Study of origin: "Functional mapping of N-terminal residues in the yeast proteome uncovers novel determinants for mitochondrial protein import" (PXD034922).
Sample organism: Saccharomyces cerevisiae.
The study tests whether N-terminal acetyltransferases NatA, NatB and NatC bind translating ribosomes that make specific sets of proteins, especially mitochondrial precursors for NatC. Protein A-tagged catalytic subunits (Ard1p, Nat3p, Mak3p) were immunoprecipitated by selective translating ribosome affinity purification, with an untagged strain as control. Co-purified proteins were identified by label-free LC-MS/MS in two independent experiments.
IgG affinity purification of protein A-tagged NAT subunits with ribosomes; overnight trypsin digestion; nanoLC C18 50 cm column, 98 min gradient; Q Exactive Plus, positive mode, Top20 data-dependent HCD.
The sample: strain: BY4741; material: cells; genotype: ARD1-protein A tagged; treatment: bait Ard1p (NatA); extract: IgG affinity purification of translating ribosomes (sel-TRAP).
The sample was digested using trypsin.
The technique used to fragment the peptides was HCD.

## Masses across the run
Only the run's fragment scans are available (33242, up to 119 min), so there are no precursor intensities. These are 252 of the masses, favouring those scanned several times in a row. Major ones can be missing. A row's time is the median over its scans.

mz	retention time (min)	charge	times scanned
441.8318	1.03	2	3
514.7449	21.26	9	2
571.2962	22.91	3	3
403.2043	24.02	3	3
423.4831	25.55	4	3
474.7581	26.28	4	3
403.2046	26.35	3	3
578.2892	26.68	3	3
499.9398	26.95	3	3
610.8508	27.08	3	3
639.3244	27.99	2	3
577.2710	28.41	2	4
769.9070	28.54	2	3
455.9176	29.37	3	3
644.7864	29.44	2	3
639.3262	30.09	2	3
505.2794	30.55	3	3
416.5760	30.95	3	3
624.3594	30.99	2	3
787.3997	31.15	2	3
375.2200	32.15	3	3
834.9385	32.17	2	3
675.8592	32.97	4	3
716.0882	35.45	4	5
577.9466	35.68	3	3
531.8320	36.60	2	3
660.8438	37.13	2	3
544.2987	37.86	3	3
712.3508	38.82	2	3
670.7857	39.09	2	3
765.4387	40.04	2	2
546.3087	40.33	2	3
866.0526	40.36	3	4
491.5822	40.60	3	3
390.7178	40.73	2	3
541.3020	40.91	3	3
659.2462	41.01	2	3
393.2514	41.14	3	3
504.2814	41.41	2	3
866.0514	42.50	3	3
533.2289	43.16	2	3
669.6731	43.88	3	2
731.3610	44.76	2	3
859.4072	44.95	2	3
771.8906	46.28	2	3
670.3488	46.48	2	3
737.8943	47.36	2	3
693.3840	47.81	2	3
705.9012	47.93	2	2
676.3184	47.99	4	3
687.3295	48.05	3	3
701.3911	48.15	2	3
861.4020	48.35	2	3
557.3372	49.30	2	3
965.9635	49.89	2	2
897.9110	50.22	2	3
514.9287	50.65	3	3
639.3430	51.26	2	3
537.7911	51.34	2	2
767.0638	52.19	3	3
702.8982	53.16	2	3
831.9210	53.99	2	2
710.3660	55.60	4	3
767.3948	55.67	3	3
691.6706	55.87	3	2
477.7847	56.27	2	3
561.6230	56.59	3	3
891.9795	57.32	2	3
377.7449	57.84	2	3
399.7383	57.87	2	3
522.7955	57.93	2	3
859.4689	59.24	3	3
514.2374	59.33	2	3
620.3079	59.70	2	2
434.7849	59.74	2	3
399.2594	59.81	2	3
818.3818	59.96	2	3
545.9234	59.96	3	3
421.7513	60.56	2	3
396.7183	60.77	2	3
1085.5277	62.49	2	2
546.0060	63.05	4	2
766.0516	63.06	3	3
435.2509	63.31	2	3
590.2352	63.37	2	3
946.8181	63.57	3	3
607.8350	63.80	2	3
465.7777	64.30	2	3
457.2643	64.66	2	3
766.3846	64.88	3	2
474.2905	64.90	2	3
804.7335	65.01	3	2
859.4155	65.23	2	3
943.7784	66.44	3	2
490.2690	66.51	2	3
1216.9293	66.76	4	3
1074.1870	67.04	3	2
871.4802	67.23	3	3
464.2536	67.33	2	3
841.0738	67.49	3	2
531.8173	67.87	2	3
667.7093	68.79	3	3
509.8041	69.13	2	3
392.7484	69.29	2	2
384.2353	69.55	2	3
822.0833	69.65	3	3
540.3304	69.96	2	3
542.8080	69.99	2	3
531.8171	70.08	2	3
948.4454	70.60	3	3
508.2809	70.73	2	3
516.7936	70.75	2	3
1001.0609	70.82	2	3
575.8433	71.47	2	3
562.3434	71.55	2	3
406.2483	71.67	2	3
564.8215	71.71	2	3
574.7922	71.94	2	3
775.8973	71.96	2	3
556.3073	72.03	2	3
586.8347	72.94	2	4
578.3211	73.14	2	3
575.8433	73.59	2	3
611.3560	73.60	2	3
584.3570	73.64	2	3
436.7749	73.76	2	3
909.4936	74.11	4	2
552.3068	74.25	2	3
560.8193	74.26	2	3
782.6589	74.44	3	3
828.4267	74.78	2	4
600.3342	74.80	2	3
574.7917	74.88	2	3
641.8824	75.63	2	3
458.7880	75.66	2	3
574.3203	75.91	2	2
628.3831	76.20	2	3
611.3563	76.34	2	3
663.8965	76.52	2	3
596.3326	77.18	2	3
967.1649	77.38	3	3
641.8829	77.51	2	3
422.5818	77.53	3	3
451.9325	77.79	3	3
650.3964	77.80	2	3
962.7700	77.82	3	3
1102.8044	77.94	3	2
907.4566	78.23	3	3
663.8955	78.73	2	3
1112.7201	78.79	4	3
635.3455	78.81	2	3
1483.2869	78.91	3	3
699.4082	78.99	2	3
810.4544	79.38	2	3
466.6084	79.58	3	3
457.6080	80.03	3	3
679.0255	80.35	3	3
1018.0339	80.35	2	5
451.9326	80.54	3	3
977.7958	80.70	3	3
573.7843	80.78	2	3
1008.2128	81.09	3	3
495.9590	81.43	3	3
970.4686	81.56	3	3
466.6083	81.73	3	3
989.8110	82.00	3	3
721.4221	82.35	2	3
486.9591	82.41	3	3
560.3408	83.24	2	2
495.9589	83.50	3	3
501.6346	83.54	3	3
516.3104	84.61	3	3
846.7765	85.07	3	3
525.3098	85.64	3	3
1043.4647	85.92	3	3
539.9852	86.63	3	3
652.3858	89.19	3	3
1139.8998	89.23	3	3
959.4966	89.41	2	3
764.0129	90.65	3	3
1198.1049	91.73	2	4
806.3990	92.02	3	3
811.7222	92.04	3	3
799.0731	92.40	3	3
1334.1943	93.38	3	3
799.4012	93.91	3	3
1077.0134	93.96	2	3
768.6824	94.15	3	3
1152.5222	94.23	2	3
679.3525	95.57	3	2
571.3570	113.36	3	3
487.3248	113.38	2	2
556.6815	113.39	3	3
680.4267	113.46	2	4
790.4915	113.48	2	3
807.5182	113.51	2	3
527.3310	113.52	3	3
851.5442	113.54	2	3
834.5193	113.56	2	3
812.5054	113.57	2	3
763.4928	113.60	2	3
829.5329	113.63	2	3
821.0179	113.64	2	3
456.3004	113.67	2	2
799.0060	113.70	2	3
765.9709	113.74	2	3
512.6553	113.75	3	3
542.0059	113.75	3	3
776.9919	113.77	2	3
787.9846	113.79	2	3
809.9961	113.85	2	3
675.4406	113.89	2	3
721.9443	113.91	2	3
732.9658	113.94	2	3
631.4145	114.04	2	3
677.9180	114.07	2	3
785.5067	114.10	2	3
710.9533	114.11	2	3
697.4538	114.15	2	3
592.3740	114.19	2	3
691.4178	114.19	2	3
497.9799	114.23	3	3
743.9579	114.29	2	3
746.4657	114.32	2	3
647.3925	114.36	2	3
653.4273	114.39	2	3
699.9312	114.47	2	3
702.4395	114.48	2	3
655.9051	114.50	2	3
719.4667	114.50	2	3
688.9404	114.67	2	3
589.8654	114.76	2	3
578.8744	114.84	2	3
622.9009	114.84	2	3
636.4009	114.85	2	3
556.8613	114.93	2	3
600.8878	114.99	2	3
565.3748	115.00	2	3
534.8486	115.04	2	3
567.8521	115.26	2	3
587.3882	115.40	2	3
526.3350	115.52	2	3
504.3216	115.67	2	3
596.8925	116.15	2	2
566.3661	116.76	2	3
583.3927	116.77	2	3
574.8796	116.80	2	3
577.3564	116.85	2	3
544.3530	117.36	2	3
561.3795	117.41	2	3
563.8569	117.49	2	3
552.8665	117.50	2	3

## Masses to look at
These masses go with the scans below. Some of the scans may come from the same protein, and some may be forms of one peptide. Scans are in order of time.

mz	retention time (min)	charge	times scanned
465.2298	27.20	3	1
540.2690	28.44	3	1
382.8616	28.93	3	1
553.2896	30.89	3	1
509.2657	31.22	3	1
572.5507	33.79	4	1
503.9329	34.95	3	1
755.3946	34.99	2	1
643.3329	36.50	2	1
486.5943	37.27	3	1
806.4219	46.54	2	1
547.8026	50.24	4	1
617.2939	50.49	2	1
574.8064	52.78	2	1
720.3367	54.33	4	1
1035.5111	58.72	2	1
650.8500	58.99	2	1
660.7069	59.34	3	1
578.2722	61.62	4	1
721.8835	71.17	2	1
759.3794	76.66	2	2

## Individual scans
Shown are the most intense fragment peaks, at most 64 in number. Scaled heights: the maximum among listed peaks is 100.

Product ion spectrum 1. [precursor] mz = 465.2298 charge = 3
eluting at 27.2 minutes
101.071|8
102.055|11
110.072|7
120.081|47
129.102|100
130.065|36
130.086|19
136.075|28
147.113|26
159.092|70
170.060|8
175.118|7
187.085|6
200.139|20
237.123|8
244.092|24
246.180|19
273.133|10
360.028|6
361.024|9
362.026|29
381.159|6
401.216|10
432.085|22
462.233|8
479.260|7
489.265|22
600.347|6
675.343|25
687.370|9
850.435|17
First choice: AKFDQEWNEVK [0.99]
From: Tricalbin-1 (TCB1, Q12466)
Peak labels: {"y1-H2O": 129.10, "W immonium": 159.09, "F immonium": 120.08, "y1": 147.11, "y5": 675.34, "int DQ": 244.09, "y4": 489.27, "b2": 200.14, "y1-NH3": 130.09, "y2": 246.18, "E immonium": 102.06, "b4": 462.23, "Q immonium": 101.07}

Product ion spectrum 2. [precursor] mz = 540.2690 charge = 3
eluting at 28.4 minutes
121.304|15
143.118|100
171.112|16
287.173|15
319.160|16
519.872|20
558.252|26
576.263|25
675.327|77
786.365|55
First choice: GLTNSETLQVEQDGK [0.90]
From: ATP-dependent RNA helicase DOB1 (MTR4, P47047)
Peak labels: {"a2": 143.12, "y6": 675.33, "y7-NH3": 786.37, "y5-H2O": 558.25, "y5": 576.26, "y3": 319.16, "b2": 171.11}

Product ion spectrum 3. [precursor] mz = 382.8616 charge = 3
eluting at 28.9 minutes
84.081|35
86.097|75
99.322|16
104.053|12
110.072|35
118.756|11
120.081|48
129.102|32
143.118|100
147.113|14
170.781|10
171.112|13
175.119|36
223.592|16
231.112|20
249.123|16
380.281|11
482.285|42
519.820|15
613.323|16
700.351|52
First choice: AVEFSMGHIR [0.90]
From: Mediator of RNA polymerase II transcription subunit 4 (MED4, Q12343)
Peak labels: {"a2": 143.12, "L/I immonium": 86.10, "y6": 700.35, "F immonium": 120.08, "y4": 482.29, "y1": 175.12, "H immonium": 110.07, "y5": 613.32, "b2": 171.11, "M immonium": 104.05}

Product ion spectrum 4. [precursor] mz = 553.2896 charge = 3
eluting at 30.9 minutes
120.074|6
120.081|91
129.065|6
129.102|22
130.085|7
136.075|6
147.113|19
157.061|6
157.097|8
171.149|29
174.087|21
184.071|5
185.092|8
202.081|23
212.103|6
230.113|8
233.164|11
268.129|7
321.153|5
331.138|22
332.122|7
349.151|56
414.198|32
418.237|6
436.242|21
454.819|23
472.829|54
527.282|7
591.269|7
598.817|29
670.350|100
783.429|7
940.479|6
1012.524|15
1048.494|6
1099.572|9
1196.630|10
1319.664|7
First choice: NSFIPSTQIPHSTTK [0.99]
From: Transcriptional regulatory protein TOD6 (TOD6, P34219)
Peak labels: {"y6": 670.35, "F immonium": 120.08, "b3": 349.15, "int PSTQ": 414.20, "y11 2+": 598.82, "b2": 202.08, "b3-H2O": 331.14, "y1-H2O": 129.10, "y4": 436.24, "a2": 174.09, "y1": 147.11, "y11": 1196.63, "y10": 1099.57, "int TQ": 230.11, "int PS-CO": 157.10, "int PS": 185.09, "b3-NH3": 332.12, "y1-NH3": 130.09, "int PSTQI": 527.28, "y7": 783.43, "int TQ-H2O": 212.10, "a3": 321.15, "b2-H2O": 184.07}

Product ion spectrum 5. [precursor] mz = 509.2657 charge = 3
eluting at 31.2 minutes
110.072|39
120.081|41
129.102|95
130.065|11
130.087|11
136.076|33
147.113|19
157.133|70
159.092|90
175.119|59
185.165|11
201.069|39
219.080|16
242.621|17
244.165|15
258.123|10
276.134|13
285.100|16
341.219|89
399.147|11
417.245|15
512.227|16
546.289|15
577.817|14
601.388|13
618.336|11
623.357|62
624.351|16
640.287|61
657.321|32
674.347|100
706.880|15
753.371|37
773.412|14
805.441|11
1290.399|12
First choice: M(+15.99)HNIQLVQEIER [0.98]
From: GTP cyclohydrolase 1 (FOL2, P51601)
Peak labels: {"y5": 674.35, "int QLV": 341.22, "b5": 640.29, "y1": 175.12, "H immonium": 110.07, "b6": 753.37, "y5-NH3": 657.32, "b4": 512.23, "b2": 285.10, "y4": 546.29, "y3": 417.25, "y6": 773.41, "b3": 399.15}

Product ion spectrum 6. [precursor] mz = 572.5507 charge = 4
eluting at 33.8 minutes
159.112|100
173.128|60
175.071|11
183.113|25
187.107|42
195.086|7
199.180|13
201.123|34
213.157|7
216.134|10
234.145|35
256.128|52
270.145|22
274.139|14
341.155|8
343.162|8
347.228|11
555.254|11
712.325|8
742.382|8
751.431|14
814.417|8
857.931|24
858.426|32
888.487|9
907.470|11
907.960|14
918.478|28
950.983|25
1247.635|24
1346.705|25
First choice: LSSVSVSSGHVSANSHGFSILSK [0.90]
From: Transcriptional regulatory protein TOD6 (TOD6, P34219)
Peak labels: {"int SV-CO": 159.11, "a2": 173.13, "int SSV-H2O": 256.13, "int SV": 187.11, "y2": 234.15, "b2": 201.12, "y17 2+ 13C": 858.43, "y19 2+": 950.98, "y13": 1346.71, "b2-H2O": 183.11, "y17 2+": 857.93, "y12": 1247.64, "b3-H2O": 270.15, "int SSV": 274.14, "y7": 751.43, "int SS": 175.07, "y18 2+": 907.47, "y3": 347.23, "y2-H2O": 216.13, "y8": 888.49, "y14 2+": 742.38, "y16 2+": 814.42, "int GH": 195.09}

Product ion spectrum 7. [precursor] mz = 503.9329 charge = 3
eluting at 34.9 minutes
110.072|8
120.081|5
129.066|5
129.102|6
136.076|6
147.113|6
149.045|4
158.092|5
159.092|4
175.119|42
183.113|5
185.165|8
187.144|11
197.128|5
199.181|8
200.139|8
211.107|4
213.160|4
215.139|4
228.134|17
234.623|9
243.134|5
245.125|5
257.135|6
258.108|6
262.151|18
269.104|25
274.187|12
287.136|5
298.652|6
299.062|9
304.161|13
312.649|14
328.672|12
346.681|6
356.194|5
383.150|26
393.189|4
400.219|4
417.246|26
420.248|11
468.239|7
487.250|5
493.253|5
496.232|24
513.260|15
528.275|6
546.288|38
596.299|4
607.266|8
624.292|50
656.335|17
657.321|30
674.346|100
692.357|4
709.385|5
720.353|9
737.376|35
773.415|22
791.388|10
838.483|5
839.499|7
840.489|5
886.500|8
Compared with scan 5, this peptide measures about 16.00 Da lighter. The peaks in common include scan 5's y1, y3, y4, y5 and y6. Shifted by that mass: scan 5's b2 to 269.10, b3 to 383.15, b4 to 496.23, b5 to 624.29, b6 to 737.38.
First choice: MHNIQLVQEIER [0.99]
From: GTP cyclohydrolase 1 (FOL2, P51601)
Peak labels: {"y5": 674.35, "b5": 624.29, "y1": 175.12, "y4": 546.29, "b6": 737.38, "y5-NH3": 657.32, "b3": 383.15, "y3": 417.25, "b2": 269.10, "b4": 496.23, "y6": 773.42, "y5-H2O": 656.34, "int NI": 228.13, "b5 2+": 312.65, "y2": 304.16, "y5-H2O 2+": 328.67, "b6-NH3": 720.35, "int LV-CO": 185.17, "y7": 886.50, "b5-NH3": 607.27, "H immonium": 110.07, "int NI-CO": 200.14, "a4": 468.24, "int QE": 258.11, "y4-H2O": 528.28, "a6": 709.39, "int HNIQ": 493.25, "y2-NH3": 287.14, "y1-NH3": 158.09, "int NIQ": 356.19, "int EI": 243.13, "y3-NH3": 400.22, "int EI-CO": 215.14, "a5": 596.30, "int LV": 213.16}

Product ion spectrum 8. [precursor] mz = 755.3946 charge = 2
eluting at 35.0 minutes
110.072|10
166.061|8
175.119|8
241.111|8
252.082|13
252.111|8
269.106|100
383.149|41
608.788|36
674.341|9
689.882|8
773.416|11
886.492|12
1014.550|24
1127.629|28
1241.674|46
The same neutral mass as scan 7, at another charge and at about the same time. Recurring here: that scan's b2, b3, y1, y5, y6 and y7.
First choice: MHNIQLVQEIER [0.99]
From: GTP cyclohydrolase 1 (FOL2, P51601)
Peak labels: {"b2": 269.11, "y10": 1241.67, "b3": 383.15, "y9": 1127.63, "y8": 1014.55, "y7": 886.49, "y6": 773.42, "H immonium": 110.07, "y5": 674.34, "y11 2+": 689.88, "y1": 175.12, "a2": 241.11}

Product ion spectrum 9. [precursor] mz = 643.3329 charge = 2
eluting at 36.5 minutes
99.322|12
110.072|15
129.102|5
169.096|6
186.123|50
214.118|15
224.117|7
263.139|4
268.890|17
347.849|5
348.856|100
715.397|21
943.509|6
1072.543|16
First choice: NVEDLPTQLEK [0.85]
From: Eisosome protein 1 (EIS1, Q05050)
Peak labels: {"a2": 186.12, "y6": 715.40, "y9": 1072.54, "b2": 214.12, "y8": 943.51, "y1-H2O": 129.10}

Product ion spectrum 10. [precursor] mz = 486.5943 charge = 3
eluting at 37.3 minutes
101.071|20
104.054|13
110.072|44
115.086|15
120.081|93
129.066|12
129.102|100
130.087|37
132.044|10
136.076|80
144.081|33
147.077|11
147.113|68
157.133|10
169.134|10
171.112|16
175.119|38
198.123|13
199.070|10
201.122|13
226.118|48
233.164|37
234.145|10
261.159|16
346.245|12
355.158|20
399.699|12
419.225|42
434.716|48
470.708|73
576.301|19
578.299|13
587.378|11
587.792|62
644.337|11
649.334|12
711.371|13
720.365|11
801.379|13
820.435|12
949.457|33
First choice: IGIPQEMIDDAKK [0.99]
From: Retrograde regulation protein 2 (RTG2, P32608)
Peak labels: {"y1-H2O": 129.10, "y1": 147.11, "y10 2+": 587.79, "y1-NH3": 130.09, "y8": 949.46, "Q immonium": 101.07, "y5": 576.30, "b2": 171.11, "M immonium": 104.05, "y3": 346.25, "y7": 820.44, "y11 2+": 644.34}

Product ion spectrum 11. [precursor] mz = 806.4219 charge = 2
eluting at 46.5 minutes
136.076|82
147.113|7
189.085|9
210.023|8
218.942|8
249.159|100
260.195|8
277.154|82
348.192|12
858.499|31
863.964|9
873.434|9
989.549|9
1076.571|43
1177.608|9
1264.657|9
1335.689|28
First choice: YLASTSMGNTINVLK [0.99]
From: Putative guanine nucleotide-exchange factor SED4 (SED4, P25365)
Peak labels: {"a2": 249.16, "Y immonium": 136.08, "b2": 277.15, "y10": 1076.57, "y8": 858.50, "y13": 1335.69, "b3": 348.19, "y12": 1264.66, "y11": 1177.61, "y9": 989.55, "int ST": 189.09, "y2": 260.20, "y1": 147.11}

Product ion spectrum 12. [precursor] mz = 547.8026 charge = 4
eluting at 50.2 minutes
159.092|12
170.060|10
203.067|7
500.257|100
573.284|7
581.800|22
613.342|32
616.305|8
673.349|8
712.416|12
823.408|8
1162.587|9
First choice: DKQNHLSPLEISIVLPNNR at M+1 [0.90]
From: Transcriptional regulatory protein TOD6 (TOD6, P34219)
Peak labels: {"y4": 500.26, "y5": 613.34, "b10 2+": 581.80, "y6": 712.42, "b10": 1162.59, "b12-NH3 2+": 673.35, "b7": 823.41, "b10-NH3 2+": 573.28}

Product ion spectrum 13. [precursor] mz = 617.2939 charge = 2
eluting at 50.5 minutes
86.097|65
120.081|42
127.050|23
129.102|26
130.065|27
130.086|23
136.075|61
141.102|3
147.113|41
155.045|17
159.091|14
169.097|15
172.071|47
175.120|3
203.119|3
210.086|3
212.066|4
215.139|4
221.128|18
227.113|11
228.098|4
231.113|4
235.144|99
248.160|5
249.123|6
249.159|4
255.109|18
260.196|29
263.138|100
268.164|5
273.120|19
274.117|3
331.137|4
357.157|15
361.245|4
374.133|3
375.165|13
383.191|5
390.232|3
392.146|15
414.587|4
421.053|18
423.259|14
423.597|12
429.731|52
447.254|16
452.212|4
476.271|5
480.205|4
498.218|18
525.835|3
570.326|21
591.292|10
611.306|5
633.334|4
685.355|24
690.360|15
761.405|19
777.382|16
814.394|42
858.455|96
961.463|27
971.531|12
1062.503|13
First choice: GNTFEDFYLK [0.99]
From: ATP-dependent RNA helicase DHH1 (DHH1, P39517)
Peak labels: {"L/I immonium": 86.10, "Y immonium": 136.08, "b2": 172.07, "y6": 814.39, "F immonium": 120.08, "y1": 147.11, "y2": 260.20, "y7": 961.46, "y1-H2O": 129.10, "y5": 685.36, "y1-NH3": 130.09, "y4": 570.33, "b3": 273.12, "b3-H2O": 255.11, "b2-NH3": 155.05, "int FED": 392.15, "y3": 423.26, "y8": 1062.50, "int FED-H2O": 374.13}

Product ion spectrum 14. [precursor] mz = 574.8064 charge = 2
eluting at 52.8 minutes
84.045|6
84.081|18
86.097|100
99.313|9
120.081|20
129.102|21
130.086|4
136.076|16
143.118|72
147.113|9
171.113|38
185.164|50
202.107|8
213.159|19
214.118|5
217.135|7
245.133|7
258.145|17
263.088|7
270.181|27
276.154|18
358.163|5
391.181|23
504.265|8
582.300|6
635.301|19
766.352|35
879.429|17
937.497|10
First choice: GIVIMMIDEK [0.99]
From: ATP-dependent RNA helicase DOB1 (MTR4, P47047)
Peak labels: {"L/I immonium": 86.10, "a2": 143.12, "int IV-CO": 185.16, "b2": 171.11, "y6": 766.35, "b3": 270.18, "y3": 391.18, "y1-H2O": 129.10, "int IV": 213.16, "y5": 635.30, "K-NH3 immonium": 84.08, "y2": 276.15, "y7": 879.43, "y2-H2O": 258.15, "y1": 147.11, "y4": 504.27, "int MM": 263.09, "int IM": 245.13, "int IM-CO": 217.14, "E-H2O immonium": 84.05, "int IDE": 358.16, "y1-NH3": 130.09}

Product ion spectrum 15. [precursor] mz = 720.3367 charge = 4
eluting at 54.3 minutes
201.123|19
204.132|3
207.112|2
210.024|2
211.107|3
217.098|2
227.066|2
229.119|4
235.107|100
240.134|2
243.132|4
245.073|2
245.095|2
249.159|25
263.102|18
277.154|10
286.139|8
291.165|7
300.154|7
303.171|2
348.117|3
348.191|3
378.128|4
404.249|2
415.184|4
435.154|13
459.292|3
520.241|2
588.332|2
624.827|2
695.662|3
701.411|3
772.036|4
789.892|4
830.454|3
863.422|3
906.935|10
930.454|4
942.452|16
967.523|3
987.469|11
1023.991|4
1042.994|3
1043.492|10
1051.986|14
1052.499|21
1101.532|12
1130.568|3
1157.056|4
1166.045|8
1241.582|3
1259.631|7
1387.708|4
First choice: DFDGIEVEDEENVKEYHEIEQAIK [0.99]
From: ATP-dependent RNA helicase DOB1 (MTR4, P47047)
Peak labels: {"a2": 235.11, "int EV-CO": 201.12, "b2": 263.10, "y17 2+": 1051.99, "b4": 435.15, "y18 2+": 1101.53, "y16 2+": 987.47, "y17-NH3 2+": 1043.49, "y19 2+": 1166.05, "int DGI": 286.14, "y10": 1259.63, "int GIE": 300.15, "y19-H2O 2+": 1157.06, "int IE": 243.13, "int EV": 229.12, "b3": 378.13, "y11": 1387.71, "y6": 701.41, "y9": 1130.57, "y8": 967.52, "y7": 830.45, "y4": 459.29, "int EV-H2O": 211.11, "y17-H2O 2+": 1042.99, "int ED": 245.07, "y5": 588.33, "int ED-H2O": 227.07, "b2-H2O": 245.10}

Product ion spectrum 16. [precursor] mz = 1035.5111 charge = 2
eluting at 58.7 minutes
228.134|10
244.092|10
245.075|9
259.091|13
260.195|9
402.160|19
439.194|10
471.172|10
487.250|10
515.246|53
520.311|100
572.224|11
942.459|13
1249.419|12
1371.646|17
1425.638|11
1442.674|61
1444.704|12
First choice: SAENLIASDLNGYSDPYLK [0.90]
From: Tricalbin-1 (TCB1, Q12466)
Peak labels: {"y4": 520.31, "y13": 1442.67, "b5": 515.25, "b4": 402.16, "y12": 1371.65, "y8": 942.46, "y13-NH3": 1425.64, "int EN": 244.09, "a5": 487.25, "int NL": 228.13, "y2": 260.20}

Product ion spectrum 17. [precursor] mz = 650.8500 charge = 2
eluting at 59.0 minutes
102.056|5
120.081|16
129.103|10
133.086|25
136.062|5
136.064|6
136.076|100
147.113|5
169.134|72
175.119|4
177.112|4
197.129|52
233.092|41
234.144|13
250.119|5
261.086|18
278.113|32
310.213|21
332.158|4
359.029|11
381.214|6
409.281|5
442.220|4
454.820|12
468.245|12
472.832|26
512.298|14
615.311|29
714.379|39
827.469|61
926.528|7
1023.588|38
First choice: YNPVIVFSFSK [0.99]
From: ATP-dependent RNA helicase DOB1 (MTR4, P47047)
Peak labels: {"Y immonium": 136.08, "int PV-CO": 169.13, "y7": 827.47, "int PV": 197.13, "y6": 714.38, "y9": 1023.59, "b2": 278.11, "y5": 615.31, "int PVI": 310.21, "b2-NH3": 261.09, "F immonium": 120.08, "y9 2+": 512.30, "y2": 234.14, "y4": 468.25, "y1-H2O": 129.10, "y8": 926.53, "y3": 381.21, "y1": 147.11, "int PVIV": 409.28, "a2": 250.12}

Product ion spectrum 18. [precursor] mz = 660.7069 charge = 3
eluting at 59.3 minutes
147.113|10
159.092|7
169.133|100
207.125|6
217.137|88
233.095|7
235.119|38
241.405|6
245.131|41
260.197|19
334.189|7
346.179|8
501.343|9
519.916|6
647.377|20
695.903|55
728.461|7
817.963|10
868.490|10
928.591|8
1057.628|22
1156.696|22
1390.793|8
First choice: LMTPFPHVETVNIQLLK [0.99]
From: Tricalbin-1 (TCB1, Q12466)
Peak labels: {"a2": 217.14, "y12 2+": 695.90, "b2": 245.13, "int PH": 235.12, "y10": 1156.70, "y9": 1057.63, "y11 2+": 647.38, "y2": 260.20, "y1": 147.11, "y14 2+": 817.96, "y15 2+": 868.49, "y4": 501.34, "y8": 928.59, "b3": 346.18, "y12": 1390.79, "y6": 728.46, "int MT": 233.10, "int PHV": 334.19, "int PH-CO": 207.13}

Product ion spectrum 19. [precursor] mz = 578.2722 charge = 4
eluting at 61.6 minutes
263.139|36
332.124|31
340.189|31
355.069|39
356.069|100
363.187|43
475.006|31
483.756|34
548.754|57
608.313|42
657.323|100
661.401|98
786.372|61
First choice: KNDIHPFEDMSPLEFFSEK [0.90]
From: Ribosome biogenesis protein RPF2 (RPF2, P36160)
Peak labels: {"y5": 657.32, "y6": 786.37, "b9 2+": 548.75, "y3": 363.19, "b5": 608.31, "int PLE": 340.19}

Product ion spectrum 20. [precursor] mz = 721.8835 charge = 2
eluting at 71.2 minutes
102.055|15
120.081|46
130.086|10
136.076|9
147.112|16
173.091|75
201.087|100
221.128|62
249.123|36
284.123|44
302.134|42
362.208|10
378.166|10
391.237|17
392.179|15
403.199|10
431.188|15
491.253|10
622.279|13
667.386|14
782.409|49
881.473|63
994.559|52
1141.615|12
First choice: AETFLVDYLMLK [0.99]
From: Malate dehydrogenase, peroxisomal (MDH3, P32419)
Peak labels: {"b2": 201.09, "a2": 173.09, "y7": 881.47, "int TF-CO": 221.13, "y8": 994.56, "y6": 782.41, "F immonium": 120.08, "b3-H2O": 284.12, "b3": 302.13, "int TF": 249.12, "y3": 391.24, "y1": 147.11, "E immonium": 102.06, "int DYL": 392.18, "b4-H2O": 431.19, "y5": 667.39, "y9": 1141.62, "y1-NH3": 130.09, "int TFL": 362.21, "int ETF": 378.17, "Y immonium": 136.08}

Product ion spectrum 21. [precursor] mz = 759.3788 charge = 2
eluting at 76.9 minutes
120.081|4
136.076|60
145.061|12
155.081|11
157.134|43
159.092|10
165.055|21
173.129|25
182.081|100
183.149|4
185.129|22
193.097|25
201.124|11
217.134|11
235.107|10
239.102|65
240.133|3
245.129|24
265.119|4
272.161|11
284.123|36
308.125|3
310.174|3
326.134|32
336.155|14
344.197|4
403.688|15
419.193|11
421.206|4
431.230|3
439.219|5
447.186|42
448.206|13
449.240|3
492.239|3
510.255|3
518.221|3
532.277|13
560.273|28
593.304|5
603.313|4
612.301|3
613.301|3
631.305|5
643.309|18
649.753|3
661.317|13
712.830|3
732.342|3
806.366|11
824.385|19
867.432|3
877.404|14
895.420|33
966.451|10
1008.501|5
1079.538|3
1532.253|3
First choice: AIPGEYITYALSGY [0.99]
From: Small ribosomal subunit protein eS21B (RPS21B, Q3E754)
Peak labels: {"y1": 182.08, "y2": 239.10, "Y immonium": 136.08, "a2": 157.13, "int PGEY": 447.19, "int PGE": 284.12, "y3": 326.13, "int PGEYI": 560.27, "int LS-CO": 173.13, "b2": 185.13, "int TYA": 336.16, "int PGEYIT": 661.32, "int SG": 145.06, "int PG": 155.08, "int LS": 201.12, "int ALS": 272.16, "int YA": 235.11, "b6": 631.31, "y4": 439.22, "b9": 1008.50, "y4-H2O": 421.21, "int TY": 265.12, "a6": 603.31, "int ITYA": 449.24, "b6-H2O": 613.30, "b10": 1079.54, "y3-H2O": 308.13, "y5-H2O": 492.24, "y5": 510.26}

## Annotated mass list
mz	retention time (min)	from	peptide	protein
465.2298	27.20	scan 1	AKFDQEWNEVK	TCB1
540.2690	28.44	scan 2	GLTNSETLQVEQDGK	MTR4
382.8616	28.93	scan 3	AVEFSMGHIR	MED4
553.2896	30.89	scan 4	NSFIPSTQIPHSTTK	TOD6
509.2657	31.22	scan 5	M(+15.99)HNIQLVQEIER	FOL2
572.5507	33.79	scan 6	LSSVSVSSGHVSANSHGFSILSK	TOD6
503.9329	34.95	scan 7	MHNIQLVQEIER	FOL2
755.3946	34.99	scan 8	MHNIQLVQEIER	FOL2
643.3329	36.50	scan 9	NVEDLPTQLEK	EIS1
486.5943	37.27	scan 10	IGIPQEMIDDAKK	RTG2
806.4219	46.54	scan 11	YLASTSMGNTINVLK	SED4
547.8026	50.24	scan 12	DKQNHLSPLEISIVLPNNR at M+1	TOD6
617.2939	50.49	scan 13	GNTFEDFYLK	DHH1
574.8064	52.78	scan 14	GIVIMMIDEK	MTR4
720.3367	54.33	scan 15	DFDGIEVEDEENVKEYHEIEQAIK	MTR4
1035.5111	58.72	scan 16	SAENLIASDLNGYSDPYLK	TCB1
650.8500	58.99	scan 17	YNPVIVFSFSK	MTR4
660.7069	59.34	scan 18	LMTPFPHVETVNIQLLK	TCB1
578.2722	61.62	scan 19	KNDIHPFEDMSPLEFFSEK	RPF2
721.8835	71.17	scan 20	AETFLVDYLMLK	MDH3
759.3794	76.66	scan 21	AIPGEYITYALSGY	RPS21B

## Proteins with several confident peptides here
- Scans 1, 16 and 18: 3 peptides of Tricalbin-1 (TCB1, Q12466). These scans cover residues 306-322, 829-839 and 1000-1018 of its 1186 residues.
- Scans 2, 14, 15 and 17: 4 peptides of ATP-dependent RNA helicase DOB1 (MTR4, P47047). These scans cover residues 98-112, 406-416, 553-562 and 631-654 of its 1073 residues.
- Scans 4, 6 and 12: 3 peptides of Transcriptional regulatory protein TOD6 (TOD6, P34219). These scans cover residues 6-28, 279-293 and 410-428 of its 525 residues.